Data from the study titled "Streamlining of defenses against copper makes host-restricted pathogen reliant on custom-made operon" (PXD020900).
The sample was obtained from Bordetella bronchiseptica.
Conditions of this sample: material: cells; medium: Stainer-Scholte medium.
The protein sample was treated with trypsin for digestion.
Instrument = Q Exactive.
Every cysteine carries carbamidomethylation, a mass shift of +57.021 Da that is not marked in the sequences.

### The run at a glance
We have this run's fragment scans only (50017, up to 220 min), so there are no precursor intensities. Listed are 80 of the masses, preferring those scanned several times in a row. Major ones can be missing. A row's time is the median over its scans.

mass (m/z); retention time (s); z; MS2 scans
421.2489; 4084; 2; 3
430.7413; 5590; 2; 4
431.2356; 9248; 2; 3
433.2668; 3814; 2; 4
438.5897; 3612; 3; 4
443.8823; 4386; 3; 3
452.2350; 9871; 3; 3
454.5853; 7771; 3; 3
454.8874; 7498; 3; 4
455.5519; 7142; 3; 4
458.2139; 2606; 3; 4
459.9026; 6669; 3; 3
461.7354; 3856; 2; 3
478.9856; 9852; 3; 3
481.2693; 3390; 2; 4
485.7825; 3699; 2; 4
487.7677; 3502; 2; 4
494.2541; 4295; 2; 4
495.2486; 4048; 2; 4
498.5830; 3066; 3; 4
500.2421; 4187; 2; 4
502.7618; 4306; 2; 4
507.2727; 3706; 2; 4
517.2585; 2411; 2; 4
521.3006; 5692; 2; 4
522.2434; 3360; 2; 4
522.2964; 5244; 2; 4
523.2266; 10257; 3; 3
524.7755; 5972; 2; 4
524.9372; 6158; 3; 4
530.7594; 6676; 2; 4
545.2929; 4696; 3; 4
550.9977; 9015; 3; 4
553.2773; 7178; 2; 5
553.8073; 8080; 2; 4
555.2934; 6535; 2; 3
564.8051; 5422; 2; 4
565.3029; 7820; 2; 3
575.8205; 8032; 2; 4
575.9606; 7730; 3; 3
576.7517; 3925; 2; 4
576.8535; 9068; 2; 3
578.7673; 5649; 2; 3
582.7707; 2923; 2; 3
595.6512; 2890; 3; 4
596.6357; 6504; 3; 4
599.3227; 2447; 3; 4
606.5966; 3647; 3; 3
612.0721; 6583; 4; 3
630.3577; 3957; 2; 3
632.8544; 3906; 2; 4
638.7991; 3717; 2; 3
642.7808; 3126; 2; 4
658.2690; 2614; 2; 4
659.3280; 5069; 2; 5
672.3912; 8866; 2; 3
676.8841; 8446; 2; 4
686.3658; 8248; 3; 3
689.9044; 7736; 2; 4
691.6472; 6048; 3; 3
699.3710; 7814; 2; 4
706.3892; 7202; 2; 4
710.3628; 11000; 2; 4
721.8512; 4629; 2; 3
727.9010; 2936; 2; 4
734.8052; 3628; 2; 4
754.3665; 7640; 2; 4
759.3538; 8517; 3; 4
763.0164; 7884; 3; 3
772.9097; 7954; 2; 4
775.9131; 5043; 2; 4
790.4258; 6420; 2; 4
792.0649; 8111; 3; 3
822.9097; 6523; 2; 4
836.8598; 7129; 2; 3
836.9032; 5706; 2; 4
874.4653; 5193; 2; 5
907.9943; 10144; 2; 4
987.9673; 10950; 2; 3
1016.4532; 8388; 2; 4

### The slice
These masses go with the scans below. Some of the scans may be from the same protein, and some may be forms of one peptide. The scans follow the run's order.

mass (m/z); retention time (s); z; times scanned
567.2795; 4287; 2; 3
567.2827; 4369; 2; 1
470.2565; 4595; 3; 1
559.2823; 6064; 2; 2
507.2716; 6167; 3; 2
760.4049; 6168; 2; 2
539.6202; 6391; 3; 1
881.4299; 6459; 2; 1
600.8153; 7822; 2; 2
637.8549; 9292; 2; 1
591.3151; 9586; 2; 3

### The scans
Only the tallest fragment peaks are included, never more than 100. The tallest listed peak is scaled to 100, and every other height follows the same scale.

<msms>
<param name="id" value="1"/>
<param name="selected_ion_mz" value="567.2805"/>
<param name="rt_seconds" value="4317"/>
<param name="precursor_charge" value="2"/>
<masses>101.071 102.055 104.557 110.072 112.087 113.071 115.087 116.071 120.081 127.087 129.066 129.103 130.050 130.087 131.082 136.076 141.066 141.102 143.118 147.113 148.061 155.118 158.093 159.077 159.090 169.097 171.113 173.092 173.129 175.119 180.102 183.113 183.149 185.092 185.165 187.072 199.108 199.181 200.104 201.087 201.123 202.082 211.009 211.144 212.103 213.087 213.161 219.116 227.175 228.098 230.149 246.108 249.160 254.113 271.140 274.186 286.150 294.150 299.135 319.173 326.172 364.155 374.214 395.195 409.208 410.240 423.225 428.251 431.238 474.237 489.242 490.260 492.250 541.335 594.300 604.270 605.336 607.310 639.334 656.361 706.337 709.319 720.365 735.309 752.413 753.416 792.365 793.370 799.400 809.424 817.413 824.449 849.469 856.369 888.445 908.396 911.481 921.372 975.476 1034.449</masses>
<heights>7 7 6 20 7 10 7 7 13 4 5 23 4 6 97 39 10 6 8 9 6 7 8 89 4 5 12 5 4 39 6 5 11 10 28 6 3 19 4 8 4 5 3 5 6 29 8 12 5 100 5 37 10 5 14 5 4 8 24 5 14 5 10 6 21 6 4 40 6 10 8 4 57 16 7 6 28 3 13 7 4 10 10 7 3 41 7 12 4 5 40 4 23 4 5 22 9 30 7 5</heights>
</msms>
Top hit: SASAPDLPTM[Oxidation]K (almost certain, 99%)
Protein: Tripartite tricarboxylate transporter family receptor (L490_1500, A0ABR4R8Y7)
Fragment ions: {"y1 +K": 147.113, "y2 +M[Oxidation]": 294.150, "y3 +T": 395.195, "y4 +P": 492.250, "y5 +L": 605.336, "y6 +D": 720.365, "y7 +P": 817.413, "y7^2+": 409.208, "y8 +A": 888.445, "y9 +S": 975.476, "b2 +SA": 159.077, "b3 +S": 246.108, "y1-H2O": 129.103, "y1-NH3": 130.087, "y2-CH4SO": 230.149, "y4-CH4SO": 428.251, "y4-H2O": 474.237, "y5-CH4SO": 541.335, "y6-CH4SO": 656.361, "y7-CH4SO": 753.416, "y7-H2O": 799.400, "y8-CH4SO": 824.449, "y9-CH4SO": 911.481, "b2-H2O": 141.066, "b3-H2O": 228.098, "b4-H2O": 299.135, "a2": 131.082, "int(AP-CO)": 141.102, "int(AP)": 169.097, "int(PT-CO)": 171.113, "int(LP-CO)": 183.149, "int(PD-CO)": 185.092, "int(PT)": 199.108, "int(LP)": 211.144, "int(PD)": 213.087, "int(PDL)": 326.172, "int(PDLP)": 423.225}

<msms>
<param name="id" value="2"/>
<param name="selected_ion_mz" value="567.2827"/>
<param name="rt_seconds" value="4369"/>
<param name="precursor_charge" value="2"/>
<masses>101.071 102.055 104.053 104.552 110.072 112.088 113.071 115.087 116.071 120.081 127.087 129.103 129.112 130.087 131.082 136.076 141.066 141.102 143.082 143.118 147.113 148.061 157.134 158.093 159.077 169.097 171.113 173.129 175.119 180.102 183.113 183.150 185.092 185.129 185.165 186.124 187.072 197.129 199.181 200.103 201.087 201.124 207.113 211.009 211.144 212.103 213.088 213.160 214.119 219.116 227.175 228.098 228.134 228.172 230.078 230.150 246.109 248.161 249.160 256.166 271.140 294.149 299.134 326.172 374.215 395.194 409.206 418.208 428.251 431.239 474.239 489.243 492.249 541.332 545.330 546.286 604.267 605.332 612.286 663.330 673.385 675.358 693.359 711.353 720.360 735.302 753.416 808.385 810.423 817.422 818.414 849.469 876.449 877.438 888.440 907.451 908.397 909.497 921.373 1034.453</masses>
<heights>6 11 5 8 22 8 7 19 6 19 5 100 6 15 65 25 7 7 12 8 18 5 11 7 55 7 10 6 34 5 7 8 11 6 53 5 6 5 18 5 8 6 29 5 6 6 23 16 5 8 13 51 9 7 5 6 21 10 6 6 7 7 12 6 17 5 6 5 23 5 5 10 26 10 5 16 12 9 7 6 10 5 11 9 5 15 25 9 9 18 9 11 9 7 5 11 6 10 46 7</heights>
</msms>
The same precursor as scan 1. Shared peaks include that scan's y1, y2, y3, y4, y5, y6, y7 and y7^2+.
Top hit: SASAPDLPTM[Oxidation]K (highly likely, 90%)
Protein: Tripartite tricarboxylate transporter family receptor (L490_1500, A0ABR4R8Y7)
Fragment ions: {"y1 +K": 147.113, "y2 +M[Oxidation]": 294.149, "y3 +T": 395.194, "y4 +P": 492.249, "y5 +L": 605.332, "y6 +D": 720.360, "y7 +P": 817.422, "y7^2+": 409.206, "b2 +SA": 159.077, "b3 +S": 246.109, "y1-H2O": 129.103, "y1-NH3": 130.087, "y2-CH4SO": 230.150, "y4-CH4SO": 428.251, "y4-H2O": 474.239, "y5-CH4SO": 541.332, "y7-CH4SO": 753.416, "b2-H2O": 141.066, "b3-H2O": 228.098, "b4-H2O": 299.134, "a2": 131.082, "int(PDL)": 326.172, "Imm-M": 104.053}

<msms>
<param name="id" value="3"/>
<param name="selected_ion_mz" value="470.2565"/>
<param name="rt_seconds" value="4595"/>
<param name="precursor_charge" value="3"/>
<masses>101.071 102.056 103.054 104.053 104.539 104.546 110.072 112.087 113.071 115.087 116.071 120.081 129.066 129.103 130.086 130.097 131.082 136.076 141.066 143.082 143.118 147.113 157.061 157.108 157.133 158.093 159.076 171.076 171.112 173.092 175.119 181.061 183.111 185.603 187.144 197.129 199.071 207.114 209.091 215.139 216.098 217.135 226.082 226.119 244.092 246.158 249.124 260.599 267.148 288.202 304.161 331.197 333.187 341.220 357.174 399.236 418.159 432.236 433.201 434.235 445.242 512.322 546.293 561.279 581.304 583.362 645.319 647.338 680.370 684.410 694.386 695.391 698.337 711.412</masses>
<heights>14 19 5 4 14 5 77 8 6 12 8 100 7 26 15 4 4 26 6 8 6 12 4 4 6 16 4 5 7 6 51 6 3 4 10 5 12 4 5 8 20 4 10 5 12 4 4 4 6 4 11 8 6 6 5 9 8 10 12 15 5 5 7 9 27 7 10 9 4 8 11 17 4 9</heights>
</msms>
Top hit: RLELAQHEWAR (highly likely, 90%)
Protein: Cytochrome c-type protein (L490_2614, A0ABR4RDC3)
Fragment ions: {"y1 +R": 175.119, "y2 +A": 246.158, "y3 +W": 432.236, "y4 +E": 561.279, "y5 +H": 698.337, "b3 +RLE": 399.236, "b4 +L": 512.322, "b5 +A": 583.362, "b6 +Q": 711.412, "y1-H2O": 157.108, "y1-NH3": 158.093, "b6-NH3": 694.386, "Imm-Q": 101.071, "Imm-E": 102.056, "Imm-H": 110.072, "Imm-R-NH3": 112.087}

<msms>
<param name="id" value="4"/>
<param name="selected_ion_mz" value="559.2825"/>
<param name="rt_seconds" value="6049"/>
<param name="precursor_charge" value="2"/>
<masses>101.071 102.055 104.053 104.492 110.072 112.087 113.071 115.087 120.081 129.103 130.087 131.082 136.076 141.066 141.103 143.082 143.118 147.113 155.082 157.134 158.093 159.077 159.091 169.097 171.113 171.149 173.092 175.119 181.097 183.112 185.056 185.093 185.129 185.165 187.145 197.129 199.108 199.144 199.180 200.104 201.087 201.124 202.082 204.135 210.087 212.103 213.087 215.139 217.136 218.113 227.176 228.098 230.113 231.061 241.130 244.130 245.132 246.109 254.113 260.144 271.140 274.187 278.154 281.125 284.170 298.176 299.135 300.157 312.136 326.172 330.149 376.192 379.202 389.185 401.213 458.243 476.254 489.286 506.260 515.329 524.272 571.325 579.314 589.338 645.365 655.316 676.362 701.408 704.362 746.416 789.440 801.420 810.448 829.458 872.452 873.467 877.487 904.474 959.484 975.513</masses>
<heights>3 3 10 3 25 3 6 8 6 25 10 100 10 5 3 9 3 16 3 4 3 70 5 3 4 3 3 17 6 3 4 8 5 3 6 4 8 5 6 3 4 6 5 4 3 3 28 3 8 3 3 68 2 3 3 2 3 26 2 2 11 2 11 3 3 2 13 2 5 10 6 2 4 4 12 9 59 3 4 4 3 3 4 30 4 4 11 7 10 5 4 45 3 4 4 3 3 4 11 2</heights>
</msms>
Against scan 1, the neutral mass is about 16.00 Da lighter. Shared peaks include that scan's b2, b3 and y1. Moved by the same mass: that scan's y2 to 278.154, y3 to 379.202, y4 to 476.254, y5 to 589.338, y6 to 704.362.
Top hit: SASAPDLPTMK (almost certain, 99%)
Protein: Tripartite tricarboxylate transporter family receptor (L490_1500, A0ABR4R8Y7)
Fragment ions: {"y1 +K": 147.113, "y2 +M": 278.154, "y3 +T": 379.202, "y4 +P": 476.254, "y5 +L": 589.338, "y6 +D": 704.362, "y7 +P": 801.420, "y7^2+": 401.213, "y8 +A": 872.452, "y9 +S": 959.484, "b2 +SA": 159.077, "b3 +S": 246.109, "y1-H2O": 129.103, "y1-NH3": 130.087, "y2-H2O": 260.144, "y4-H2O": 458.243, "y5-H2O": 571.325, "b2-H2O": 141.066, "b3-H2O": 228.098, "b4-H2O": 299.135, "a2": 131.082, "a3": 218.113, "int(AP-CO)": 141.103, "int(AP)": 169.097, "int(PT-CO)": 171.113, "int(PT-H2O)": 181.097, "int(PD-CO)": 185.093, "int(PT)": 199.108, "int(ASA-H2O)": 212.103, "int(PD)": 213.087, "int(ASA)": 230.113, "int(PTM-H2O)": 312.136, "int(PDL)": 326.172, "int(PTM)": 330.149, "int(PDLPT)": 524.272, "int(PDLPTM)": 655.316, "Imm-M": 104.053}

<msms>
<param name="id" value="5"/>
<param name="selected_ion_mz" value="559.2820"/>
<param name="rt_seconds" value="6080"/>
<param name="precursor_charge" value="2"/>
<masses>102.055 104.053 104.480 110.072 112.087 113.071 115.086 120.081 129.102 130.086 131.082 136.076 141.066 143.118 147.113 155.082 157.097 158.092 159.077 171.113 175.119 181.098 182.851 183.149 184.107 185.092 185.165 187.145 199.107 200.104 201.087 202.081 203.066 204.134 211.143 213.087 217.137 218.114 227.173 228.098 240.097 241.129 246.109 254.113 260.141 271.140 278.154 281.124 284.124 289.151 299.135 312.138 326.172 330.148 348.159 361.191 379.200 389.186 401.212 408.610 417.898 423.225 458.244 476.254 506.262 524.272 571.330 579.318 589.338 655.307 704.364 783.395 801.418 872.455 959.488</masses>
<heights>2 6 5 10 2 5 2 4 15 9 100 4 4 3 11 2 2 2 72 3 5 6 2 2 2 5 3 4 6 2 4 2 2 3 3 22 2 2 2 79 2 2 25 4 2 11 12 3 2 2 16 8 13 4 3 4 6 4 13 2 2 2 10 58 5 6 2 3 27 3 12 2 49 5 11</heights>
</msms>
The same precursor as scan 4. Recurring here: scan 4's y3, y4, y5, y6, y7, y7^2+, y8 and y9.
Top hit: SASAPDLPTMK (almost certain, 99%)
Protein: Tripartite tricarboxylate transporter family receptor (L490_1500, A0ABR4R8Y7)
Fragment ions: {"y1 +K": 147.113, "y2 +M": 278.154, "y3 +T": 379.200, "y4 +P": 476.254, "y5 +L": 589.338, "y6 +D": 704.364, "y7 +P": 801.418, "y7^2+": 401.212, "y8 +A": 872.455, "y9 +S": 959.488, "b2 +SA": 159.077, "b3 +S": 246.109, "y1-H2O": 129.102, "y1-NH3": 130.086, "y2-H2O": 260.141, "y3-H2O": 361.191, "y4-H2O": 458.244, "y5-H2O": 571.330, "b2-H2O": 141.066, "b3-H2O": 228.098, "b4-H2O": 299.135, "a2": 131.082, "a3": 218.114, "int(PT-CO)": 171.113, "int(PT-H2O)": 181.098, "int(LP-CO)": 183.149, "int(PD-CO)": 185.092, "int(PT)": 199.107, "int(LP)": 211.143, "int(PD)": 213.087, "int(APD)": 284.124, "int(PTM-H2O)": 312.138, "int(PDL)": 326.172, "int(PTM)": 330.148, "int(PDLP)": 423.225, "int(PDLPT)": 524.272, "Imm-M": 104.053}

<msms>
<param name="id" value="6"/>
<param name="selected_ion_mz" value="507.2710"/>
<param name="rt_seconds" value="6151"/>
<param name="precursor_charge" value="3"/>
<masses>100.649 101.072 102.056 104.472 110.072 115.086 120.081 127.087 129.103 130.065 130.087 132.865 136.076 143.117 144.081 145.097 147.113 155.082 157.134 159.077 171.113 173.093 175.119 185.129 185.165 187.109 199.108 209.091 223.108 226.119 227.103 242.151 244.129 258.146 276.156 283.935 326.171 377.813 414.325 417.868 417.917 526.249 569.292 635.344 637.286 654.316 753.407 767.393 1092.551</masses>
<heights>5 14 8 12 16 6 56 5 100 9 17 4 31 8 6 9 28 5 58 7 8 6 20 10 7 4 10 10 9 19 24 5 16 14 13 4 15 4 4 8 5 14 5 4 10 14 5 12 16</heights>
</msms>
Top hit: ALDKPEVLQSYEK (almost certain, 99%)
Protein: Tripartite tricarboxylate transporter family receptor (L490_1500, A0ABR4R8Y7)
Fragment ions: {"y1 +K": 147.113, "y2 +E": 276.156, "y4 +SY": 526.249, "y5 +Q": 654.316, "y6 +L": 767.393, "y9 +PEV": 1092.551, "b2 +AL": 185.129, "b7": 753.407, "y1-H2O": 129.103, "y1-NH3": 130.087, "y2-H2O": 258.146, "y5-NH3": 637.286, "a2": 157.134, "int(PEV)": 326.171, "Imm-Q": 101.072, "Imm-E": 102.056, "Imm-Y": 136.076}

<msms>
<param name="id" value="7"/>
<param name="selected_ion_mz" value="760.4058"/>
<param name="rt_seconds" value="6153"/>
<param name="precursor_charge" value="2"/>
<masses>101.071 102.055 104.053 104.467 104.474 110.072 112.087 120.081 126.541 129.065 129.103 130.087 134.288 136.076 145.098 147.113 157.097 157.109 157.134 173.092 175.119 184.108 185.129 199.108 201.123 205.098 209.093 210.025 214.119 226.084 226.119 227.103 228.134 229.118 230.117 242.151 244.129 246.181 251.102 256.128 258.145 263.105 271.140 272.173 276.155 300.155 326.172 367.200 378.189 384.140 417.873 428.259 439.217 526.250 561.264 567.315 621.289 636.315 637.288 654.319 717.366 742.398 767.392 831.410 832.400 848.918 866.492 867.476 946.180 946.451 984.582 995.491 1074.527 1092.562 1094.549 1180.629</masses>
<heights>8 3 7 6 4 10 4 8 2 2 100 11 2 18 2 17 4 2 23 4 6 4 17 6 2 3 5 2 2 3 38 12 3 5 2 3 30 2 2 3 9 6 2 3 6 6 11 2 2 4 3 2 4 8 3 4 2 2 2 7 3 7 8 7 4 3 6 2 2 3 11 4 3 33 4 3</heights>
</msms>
The same neutral mass as scan 6, at another charge and at about the same time. Shared peaks include that scan's b2, y1, y2, y4, y5, y6 and y9.
Top hit: ALDKPEVLQSYEK (almost certain, 99%)
Protein: Tripartite tricarboxylate transporter family receptor (L490_1500, A0ABR4R8Y7)
Fragment ions: {"y1 +K": 147.113, "y2 +E": 276.155, "y3 +Y": 439.217, "y4 +S": 526.250, "y5 +Q": 654.319, "y6 +L": 767.392, "y8 +EV": 995.491, "y9 +P": 1092.562, "b2 +AL": 185.129, "b3 +D": 300.155, "b8": 866.492, "y1-H2O": 129.103, "y1-NH3": 130.087, "y2-H2O": 258.145, "y5-NH3": 637.288, "y9-H2O": 1074.527, "a2": 157.134, "int(PEV)": 326.172, "int(PEVLQ)": 567.315, "Imm-Q": 101.071, "Imm-E": 102.055, "Imm-Y": 136.076}

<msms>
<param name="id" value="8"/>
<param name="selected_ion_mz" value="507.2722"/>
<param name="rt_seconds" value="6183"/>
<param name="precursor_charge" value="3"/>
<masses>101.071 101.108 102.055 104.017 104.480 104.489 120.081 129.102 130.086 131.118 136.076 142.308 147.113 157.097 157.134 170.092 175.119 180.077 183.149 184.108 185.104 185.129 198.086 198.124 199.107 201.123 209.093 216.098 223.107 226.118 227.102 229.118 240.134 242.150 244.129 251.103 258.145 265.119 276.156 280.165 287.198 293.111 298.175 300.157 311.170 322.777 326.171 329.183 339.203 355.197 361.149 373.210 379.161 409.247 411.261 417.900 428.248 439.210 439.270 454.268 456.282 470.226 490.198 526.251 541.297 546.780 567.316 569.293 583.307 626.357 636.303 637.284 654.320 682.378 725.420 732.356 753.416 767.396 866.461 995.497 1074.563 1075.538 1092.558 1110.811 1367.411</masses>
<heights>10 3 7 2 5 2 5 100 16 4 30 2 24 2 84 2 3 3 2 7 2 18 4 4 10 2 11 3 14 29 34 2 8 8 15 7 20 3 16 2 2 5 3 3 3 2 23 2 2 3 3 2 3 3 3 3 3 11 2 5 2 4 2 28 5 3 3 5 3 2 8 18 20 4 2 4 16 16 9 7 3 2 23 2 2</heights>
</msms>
The same neutral mass as scan 7, in a different charge state. The peaks in common include scan 7's b3, y1, y2, y4, y5, y6, y8 and y9.
Top hit: ALDKPEVLQSYEK (almost certain, 99%)
Protein: Tripartite tricarboxylate transporter family receptor (L490_1500, A0ABR4R8Y7)
Fragment ions: {"y1 +K": 147.113, "y2 +E": 276.156, "y4 +SY": 526.251, "y5 +Q": 654.320, "y6 +L": 767.396, "y7 +V": 866.461, "y8 +E": 995.497, "y9 +P": 1092.558, "y9^2+": 546.780, "b2 +AL": 185.129, "b3 +D": 300.157, "b4 +K": 428.248, "b7 +PEV": 753.416, "b10^2+ +LQS": 541.297, "y1-H2O": 129.102, "y1-NH3": 130.086, "y2-H2O": 258.145, "y5-H2O": 636.303, "y5-NH3": 637.284, "y9-H2O": 1074.563, "y9-NH3": 1075.538, "a2": 157.134, "a7": 725.420, "int(QS-H2O)": 198.086, "int(PE-CO)": 199.107, "int(LD-CO)": 201.123, "int(PE-H2O)": 209.093, "int(QS)": 216.098, "int(SY-CO)": 223.107, "int(PE)": 227.102, "int(LD)": 229.118, "int(LQ)": 242.150, "int(DK)": 244.129, "int(SY)": 251.103, "int(YE-CO)": 265.119, "int(YE)": 293.111, "int(LQS-H2O)": 311.170, "int(PEV)": 326.171, "int(LQS)": 329.183, "int(KPE)": 355.197, "int(QSY-H2O)": 361.149, "int(QSY)": 379.161, "int(LDKP)": 454.268, "int(DKPE)": 470.226, "int(PEVLQ)": 567.316, "Imm-Q": 101.071, "Imm-K": 101.108, "Imm-E": 102.055, "Imm-Y": 136.076}

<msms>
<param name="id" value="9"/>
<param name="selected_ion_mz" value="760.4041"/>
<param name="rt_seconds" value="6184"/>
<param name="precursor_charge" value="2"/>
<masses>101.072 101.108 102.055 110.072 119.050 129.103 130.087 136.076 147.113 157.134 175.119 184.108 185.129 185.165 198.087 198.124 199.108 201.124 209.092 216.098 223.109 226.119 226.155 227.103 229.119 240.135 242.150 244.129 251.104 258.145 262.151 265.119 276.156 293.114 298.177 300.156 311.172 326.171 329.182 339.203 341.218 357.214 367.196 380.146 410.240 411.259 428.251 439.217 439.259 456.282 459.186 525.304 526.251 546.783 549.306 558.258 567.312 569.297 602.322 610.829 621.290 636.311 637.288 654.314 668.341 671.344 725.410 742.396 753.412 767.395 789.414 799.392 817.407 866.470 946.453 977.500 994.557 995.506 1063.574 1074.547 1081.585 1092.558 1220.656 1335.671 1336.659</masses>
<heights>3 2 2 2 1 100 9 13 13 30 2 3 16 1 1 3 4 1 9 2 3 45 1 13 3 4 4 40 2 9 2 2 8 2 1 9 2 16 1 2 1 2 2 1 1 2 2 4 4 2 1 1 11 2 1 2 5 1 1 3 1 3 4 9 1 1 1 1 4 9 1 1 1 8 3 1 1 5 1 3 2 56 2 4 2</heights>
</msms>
Same neutral mass as scan 8, at another charge and at about the same time. The peaks in common include that scan's y2, y4, y5, y6, y7, y8, y9 and y9^2+.
Top hit: ALDKPEVLQSYEK (almost certain, 99%)
Protein: Tripartite tricarboxylate transporter family receptor (L490_1500, A0ABR4R8Y7)
Fragment ions: {"y1 +K": 147.113, "y2 +E": 276.156, "y3 +Y": 439.217, "y4 +S": 526.251, "y5 +Q": 654.314, "y6 +L": 767.395, "y7 +V": 866.470, "y8 +E": 995.506, "y9 +P": 1092.558, "y9^2+": 546.783, "y10 +K": 1220.656, "y10^2+": 610.829, "y11 +D": 1335.671, "y11^2+": 668.341, "b2 +AL": 185.129, "b3 +D": 300.156, "b4 +K": 428.251, "b5 +P": 525.304, "b7 +EV": 753.412, "b9 +LQ": 994.557, "b10 +S": 1081.585, "y1-H2O": 129.103, "y1-NH3": 130.087, "y2-H2O": 258.145, "y5-NH3": 637.288, "y8-H2O": 977.500, "y9-H2O": 1074.547, "y10-NH3^2+": 602.322, "b4-H2O": 410.240, "b10-H2O": 1063.574, "a2": 157.134, "int(QS-H2O)": 198.087, "int(PE-CO)": 199.108, "int(LD-CO)": 201.124, "int(PE-H2O)": 209.092, "int(QS)": 216.098, "int(SY-CO)": 223.109, "int(KP)": 226.155, "int(PE)": 227.103, "int(LD)": 229.119, "int(LQ)": 242.150, "int(DK)": 244.129, "int(SY)": 251.104, "int(YE-CO)": 265.119, "int(YE)": 293.114, "int(LQS-H2O)": 311.172, "int(PEV)": 326.171, "int(LQS)": 329.182, "int(VLQ)": 341.218, "int(LDK)": 357.214, "int(SYE)": 380.146, "int(PEVLQ)": 567.312, "Imm-Q": 101.072, "Imm-K": 101.108, "Imm-E": 102.055, "Imm-Y": 136.076}

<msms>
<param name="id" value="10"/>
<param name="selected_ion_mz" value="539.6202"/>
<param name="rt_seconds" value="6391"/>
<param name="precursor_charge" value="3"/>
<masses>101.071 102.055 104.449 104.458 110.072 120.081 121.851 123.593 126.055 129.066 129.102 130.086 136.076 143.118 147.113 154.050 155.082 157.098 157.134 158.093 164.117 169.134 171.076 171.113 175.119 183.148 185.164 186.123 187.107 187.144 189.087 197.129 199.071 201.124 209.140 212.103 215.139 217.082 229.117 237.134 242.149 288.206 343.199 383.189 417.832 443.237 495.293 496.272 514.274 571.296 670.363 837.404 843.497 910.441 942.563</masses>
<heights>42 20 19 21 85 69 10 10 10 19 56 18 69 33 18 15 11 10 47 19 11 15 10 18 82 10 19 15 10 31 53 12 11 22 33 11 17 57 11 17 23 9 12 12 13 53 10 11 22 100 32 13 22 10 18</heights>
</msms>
Top hit: no peptide assigned

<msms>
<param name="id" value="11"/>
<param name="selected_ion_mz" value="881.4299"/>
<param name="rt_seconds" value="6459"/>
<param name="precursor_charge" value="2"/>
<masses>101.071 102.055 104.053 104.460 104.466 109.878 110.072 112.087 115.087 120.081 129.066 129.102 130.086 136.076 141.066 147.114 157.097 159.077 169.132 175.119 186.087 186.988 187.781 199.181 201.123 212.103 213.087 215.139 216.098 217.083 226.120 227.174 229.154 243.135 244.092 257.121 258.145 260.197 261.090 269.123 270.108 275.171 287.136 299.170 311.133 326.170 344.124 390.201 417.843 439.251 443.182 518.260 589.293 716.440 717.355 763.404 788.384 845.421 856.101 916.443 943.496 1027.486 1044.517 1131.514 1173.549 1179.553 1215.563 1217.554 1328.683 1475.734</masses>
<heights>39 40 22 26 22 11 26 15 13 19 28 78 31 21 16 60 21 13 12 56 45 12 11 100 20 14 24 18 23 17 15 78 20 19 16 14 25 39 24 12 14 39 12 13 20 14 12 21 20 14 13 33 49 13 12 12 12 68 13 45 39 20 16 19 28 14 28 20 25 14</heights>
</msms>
Top hit: unassigned
Seems to contain ions of: LIETMEQAGAQAGADQK [z=2] - y1 147.114, b2 227.174, y2 275.171, y3 390.201, y5 518.260, y6 589.293, y7 717.355, y8 788.384, b8 916.443, y12 1173.549

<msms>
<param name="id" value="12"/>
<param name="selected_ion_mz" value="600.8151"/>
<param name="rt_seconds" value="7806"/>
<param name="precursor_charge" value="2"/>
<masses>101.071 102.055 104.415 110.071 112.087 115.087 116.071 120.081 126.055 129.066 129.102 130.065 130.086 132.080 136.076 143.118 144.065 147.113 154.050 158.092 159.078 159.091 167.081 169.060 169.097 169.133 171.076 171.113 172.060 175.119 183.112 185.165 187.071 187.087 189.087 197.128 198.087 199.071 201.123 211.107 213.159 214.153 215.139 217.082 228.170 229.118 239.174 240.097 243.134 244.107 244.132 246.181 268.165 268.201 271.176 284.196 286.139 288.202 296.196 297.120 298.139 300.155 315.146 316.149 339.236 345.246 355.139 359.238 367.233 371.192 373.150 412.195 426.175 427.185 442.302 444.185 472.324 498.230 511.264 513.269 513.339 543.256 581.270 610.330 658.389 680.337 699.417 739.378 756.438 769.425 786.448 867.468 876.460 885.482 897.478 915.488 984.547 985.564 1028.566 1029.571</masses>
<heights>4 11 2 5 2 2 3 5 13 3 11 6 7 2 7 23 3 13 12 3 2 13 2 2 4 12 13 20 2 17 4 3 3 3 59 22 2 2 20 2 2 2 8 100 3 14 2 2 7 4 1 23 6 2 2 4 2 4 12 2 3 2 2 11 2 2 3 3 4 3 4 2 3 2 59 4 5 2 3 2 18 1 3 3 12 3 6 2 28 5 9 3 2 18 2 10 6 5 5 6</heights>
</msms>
Top hit: SEVEGWAPVVK (almost certain, 99%)
Protein: Tripartite tricarboxylate transporter family receptor (L490_1500, A0ABR4R8Y7)
Fragment ions: {"y1 +K": 147.113, "y2 +V": 246.181, "y3 +V": 345.246, "y4 +P": 442.302, "y5 +A": 513.339, "y6 +W": 699.417, "y7 +G": 756.438, "y8 +E": 885.482, "y9 +V": 984.547, "b2 +SE": 217.082, "b3 +V": 316.149, "y1-H2O": 129.102, "y1-NH3": 130.086, "y2-H2O": 228.170, "y8-H2O": 867.468, "b2-H2O": 199.071, "b3-H2O": 298.139, "b4-H2O": 427.185, "a2": 189.087, "int(EG-CO)": 159.078, "int(EG-H2O)": 169.060, "int(AP)": 169.097, "int(PV-CO)": 169.133, "int(EG)": 187.071, "int(PV)": 197.128, "int(EV-CO)": 201.123, "int(EV-H2O)": 211.107, "int(EV)": 229.118, "int(GW)": 244.107, "int(APV)": 268.165, "int(VEG)": 286.139, "int(PVV)": 296.196, "int(GWA)": 315.146, "int(EGW-H2O)": 355.139, "int(APVV)": 367.233, "int(EGW)": 373.150, "int(GWAP)": 412.195, "int(EGWA)": 444.185, "Imm-E": 102.055, "Imm-W": 159.091}
Further peaks fit a co-eluting peptide: AVLEQGELAIR [z=2] - b2 171.113, y1 175.119, b3 284.196, y2 288.202, y3 359.238, y4 472.324, y6 658.389, y7 786.448, y8 915.488, y9 1028.566

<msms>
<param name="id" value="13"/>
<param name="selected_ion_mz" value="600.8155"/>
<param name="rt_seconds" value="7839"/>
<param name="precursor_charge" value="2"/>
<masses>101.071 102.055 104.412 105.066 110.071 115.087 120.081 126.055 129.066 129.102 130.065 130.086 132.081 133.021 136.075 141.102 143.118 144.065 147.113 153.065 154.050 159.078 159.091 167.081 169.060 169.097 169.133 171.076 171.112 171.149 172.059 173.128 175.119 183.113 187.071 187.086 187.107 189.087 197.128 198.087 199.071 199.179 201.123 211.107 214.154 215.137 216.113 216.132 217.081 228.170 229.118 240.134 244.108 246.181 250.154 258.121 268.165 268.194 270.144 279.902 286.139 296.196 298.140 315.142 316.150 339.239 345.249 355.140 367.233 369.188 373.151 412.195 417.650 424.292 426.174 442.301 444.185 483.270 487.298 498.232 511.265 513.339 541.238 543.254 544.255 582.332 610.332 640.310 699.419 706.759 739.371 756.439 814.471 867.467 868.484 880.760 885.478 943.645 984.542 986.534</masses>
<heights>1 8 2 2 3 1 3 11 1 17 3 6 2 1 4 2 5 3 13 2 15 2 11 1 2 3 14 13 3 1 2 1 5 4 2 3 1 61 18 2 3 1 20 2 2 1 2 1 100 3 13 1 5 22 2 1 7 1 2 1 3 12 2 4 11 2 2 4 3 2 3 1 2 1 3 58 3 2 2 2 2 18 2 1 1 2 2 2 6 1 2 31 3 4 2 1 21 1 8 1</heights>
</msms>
Same precursor as scan 12. Shared peaks include scan 12's y2, y3, y4, y5, y6, y7, y8 and y9.
Top hit: SEVEGWAPVVK (almost certain, 99%)
Protein: Tripartite tricarboxylate transporter family receptor (L490_1500, A0ABR4R8Y7)
Fragment ions: {"y1 +K": 147.113, "y2 +V": 246.181, "y3 +V": 345.249, "y4 +P": 442.301, "y5 +A": 513.339, "y6 +W": 699.419, "y7 +G": 756.439, "y8 +E": 885.478, "y9 +V": 984.542, "b2 +SE": 217.081, "b3 +V": 316.150, "y1-H2O": 129.102, "y1-NH3": 130.086, "y2-H2O": 228.170, "y4-H2O": 424.292, "y8-H2O": 867.467, "b2-H2O": 199.071, "b3-H2O": 298.140, "a2": 189.087, "int(AP-CO)": 141.102, "int(EG-H2O)": 169.060, "int(AP)": 169.097, "int(PV-CO)": 169.133, "int(EG)": 187.071, "int(PV)": 197.128, "int(EV-CO)": 201.123, "int(EV-H2O)": 211.107, "int(GW-CO)": 216.113, "int(EV)": 229.118, "int(GW)": 244.108, "int(WA)": 258.121, "int(APV)": 268.165, "int(VEG)": 286.139, "int(PVV)": 296.196, "int(GWA)": 315.142, "int(EGW-H2O)": 355.140, "int(APVV)": 367.233, "int(EGW)": 373.151, "int(GWAP)": 412.195, "int(EGWA)": 444.185, "Imm-E": 102.055, "Imm-W": 159.091}

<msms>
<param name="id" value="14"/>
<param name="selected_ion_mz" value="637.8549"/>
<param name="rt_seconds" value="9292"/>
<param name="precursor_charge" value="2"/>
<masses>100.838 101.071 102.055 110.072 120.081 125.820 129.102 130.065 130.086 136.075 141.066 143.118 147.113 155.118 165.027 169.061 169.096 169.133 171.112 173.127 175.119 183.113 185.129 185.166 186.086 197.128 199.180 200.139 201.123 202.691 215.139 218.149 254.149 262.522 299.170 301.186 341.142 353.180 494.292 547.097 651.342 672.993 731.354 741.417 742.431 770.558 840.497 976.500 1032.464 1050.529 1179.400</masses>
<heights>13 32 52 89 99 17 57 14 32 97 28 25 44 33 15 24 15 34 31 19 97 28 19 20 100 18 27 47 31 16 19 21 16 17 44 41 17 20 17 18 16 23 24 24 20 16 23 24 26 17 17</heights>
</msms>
Top hit: no reliable match

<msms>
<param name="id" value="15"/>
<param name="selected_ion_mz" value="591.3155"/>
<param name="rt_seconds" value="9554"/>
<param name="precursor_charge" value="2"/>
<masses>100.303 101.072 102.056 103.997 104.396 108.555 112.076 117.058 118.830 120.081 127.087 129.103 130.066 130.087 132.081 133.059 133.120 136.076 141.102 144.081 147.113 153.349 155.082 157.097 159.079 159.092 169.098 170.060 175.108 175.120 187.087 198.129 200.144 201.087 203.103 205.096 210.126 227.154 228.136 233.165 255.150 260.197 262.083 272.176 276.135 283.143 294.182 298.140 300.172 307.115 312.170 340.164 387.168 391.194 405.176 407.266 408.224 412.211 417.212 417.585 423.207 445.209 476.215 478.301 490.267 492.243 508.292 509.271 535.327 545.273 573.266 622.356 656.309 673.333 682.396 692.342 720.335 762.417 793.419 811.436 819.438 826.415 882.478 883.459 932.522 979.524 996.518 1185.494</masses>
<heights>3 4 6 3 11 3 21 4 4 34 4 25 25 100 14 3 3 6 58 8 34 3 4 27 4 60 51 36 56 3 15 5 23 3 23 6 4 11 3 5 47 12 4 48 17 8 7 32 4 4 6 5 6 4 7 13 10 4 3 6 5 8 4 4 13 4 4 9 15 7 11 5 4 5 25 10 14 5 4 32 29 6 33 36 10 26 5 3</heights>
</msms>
Top hit: TTPAEFGAFIK (almost certain, 99%)
Protein: Tripartite tricarboxylate transporter family receptor (L490_1500, A0ABR4R8Y7)
Fragment ions: {"y1 +K": 147.113, "y2 +I": 260.197, "y3 +F": 407.266, "y4 +A": 478.301, "y5 +G": 535.327, "y6 +F": 682.396, "y7 +E": 811.436, "y8 +A": 882.478, "y9 +P": 979.524, "y9^2+": 490.267, "b2 +TT": 203.103, "y1-H2O": 129.103, "y1-NH3": 130.087, "y7-H2O": 793.419, "a2": 175.108, "int(FGA)": 276.135, "int(PAE)": 298.140, "int(AEFG)": 405.176, "int(FGAF)": 423.207, "int(PAEF)": 445.209, "int(PAEFGA)": 573.266, "Imm-E": 102.056, "Imm-F": 120.081}
Further peaks fit a co-eluting peptide: WLGGM[Oxidation]LTNFK [z=2] - y2 294.182, b2 300.172, y3 408.224, y4 509.271, y5 622.356, y7 826.415, y9 996.518

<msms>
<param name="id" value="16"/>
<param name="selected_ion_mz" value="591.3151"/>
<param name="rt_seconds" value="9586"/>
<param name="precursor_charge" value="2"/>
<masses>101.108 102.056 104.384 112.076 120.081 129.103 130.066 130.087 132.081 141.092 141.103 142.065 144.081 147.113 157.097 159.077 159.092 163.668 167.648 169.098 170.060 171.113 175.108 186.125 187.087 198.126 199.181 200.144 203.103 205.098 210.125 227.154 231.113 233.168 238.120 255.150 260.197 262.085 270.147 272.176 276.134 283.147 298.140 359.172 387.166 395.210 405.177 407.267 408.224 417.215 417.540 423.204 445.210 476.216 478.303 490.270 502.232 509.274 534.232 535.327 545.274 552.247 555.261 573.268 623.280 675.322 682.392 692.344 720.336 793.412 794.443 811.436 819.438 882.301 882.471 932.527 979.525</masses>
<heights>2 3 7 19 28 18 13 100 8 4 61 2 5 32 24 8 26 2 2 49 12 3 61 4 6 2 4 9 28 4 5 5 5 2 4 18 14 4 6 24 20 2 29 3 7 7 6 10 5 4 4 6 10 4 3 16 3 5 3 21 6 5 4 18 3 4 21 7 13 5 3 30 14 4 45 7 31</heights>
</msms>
Same precursor as scan 15. The peaks in common include scan 15's y3, y4, y5, y6, y7, y8, y9 and y9^2+.
Top hit: TTPAEFGAFIK (almost certain, 99%)
Protein: Tripartite tricarboxylate transporter family receptor (L490_1500, A0ABR4R8Y7)
Fragment ions: {"y1 +K": 147.113, "y2 +I": 260.197, "y3 +F": 407.267, "y4 +A": 478.303, "y5 +G": 535.327, "y6 +F": 682.392, "y7 +E": 811.436, "y8 +A": 882.471, "y9 +P": 979.525, "y9^2+": 490.270, "b2 +TT": 203.103, "y1-H2O": 129.103, "y1-NH3": 130.087, "a2": 175.108, "int(PA-CO)": 141.103, "int(PA)": 169.098, "int(FG)": 205.098, "int(TPA)": 270.147, "int(FGA)": 276.134, "int(PAE)": 298.140, "int(AEFG)": 405.177, "int(FGAF)": 423.204, "int(PAEF)": 445.210, "int(PAEFG)": 502.232, "int(PAEFGA)": 573.268, "Imm-K": 101.108, "Imm-E": 102.056, "Imm-F": 120.081}

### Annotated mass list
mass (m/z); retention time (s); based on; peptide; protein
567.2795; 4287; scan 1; SASAPDLPTM[Oxidation]K; Tripartite tricarboxylate transporter family receptor (A0ABR4R8Y7)
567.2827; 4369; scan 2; SASAPDLPTM[Oxidation]K; Tripartite tricarboxylate transporter family receptor (A0ABR4R8Y7)
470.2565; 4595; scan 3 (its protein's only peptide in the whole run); RLELAQHEWAR; Cytochrome c-type protein (A0ABR4RDC3) (rests on one peptide)
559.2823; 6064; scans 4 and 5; SASAPDLPTMK; Tripartite tricarboxylate transporter family receptor (A0ABR4R8Y7)
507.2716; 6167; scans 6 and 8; ALDKPEVLQSYEK; Tripartite tricarboxylate transporter family receptor (A0ABR4R8Y7)
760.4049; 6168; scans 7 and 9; ALDKPEVLQSYEK; Tripartite tricarboxylate transporter family receptor (A0ABR4R8Y7)
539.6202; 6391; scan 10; no label; -
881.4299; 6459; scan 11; no label; -
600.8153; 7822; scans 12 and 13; SEVEGWAPVVK; Tripartite tricarboxylate transporter family receptor (A0ABR4R8Y7)
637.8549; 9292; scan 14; no label; -
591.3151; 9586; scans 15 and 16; TTPAEFGAFIK; Tripartite tricarboxylate transporter family receptor (A0ABR4R8Y7)

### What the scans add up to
- Scans 1, 2, 4, 5, 6, 7, 8, 9, 12, 13, 15 and 16: 4 peptides of Tripartite tricarboxylate transporter family receptor (L490_1500, A0ABR4R8Y7). These scans cover residues 236-246, 282-294 and 302-323 of its 330 residues.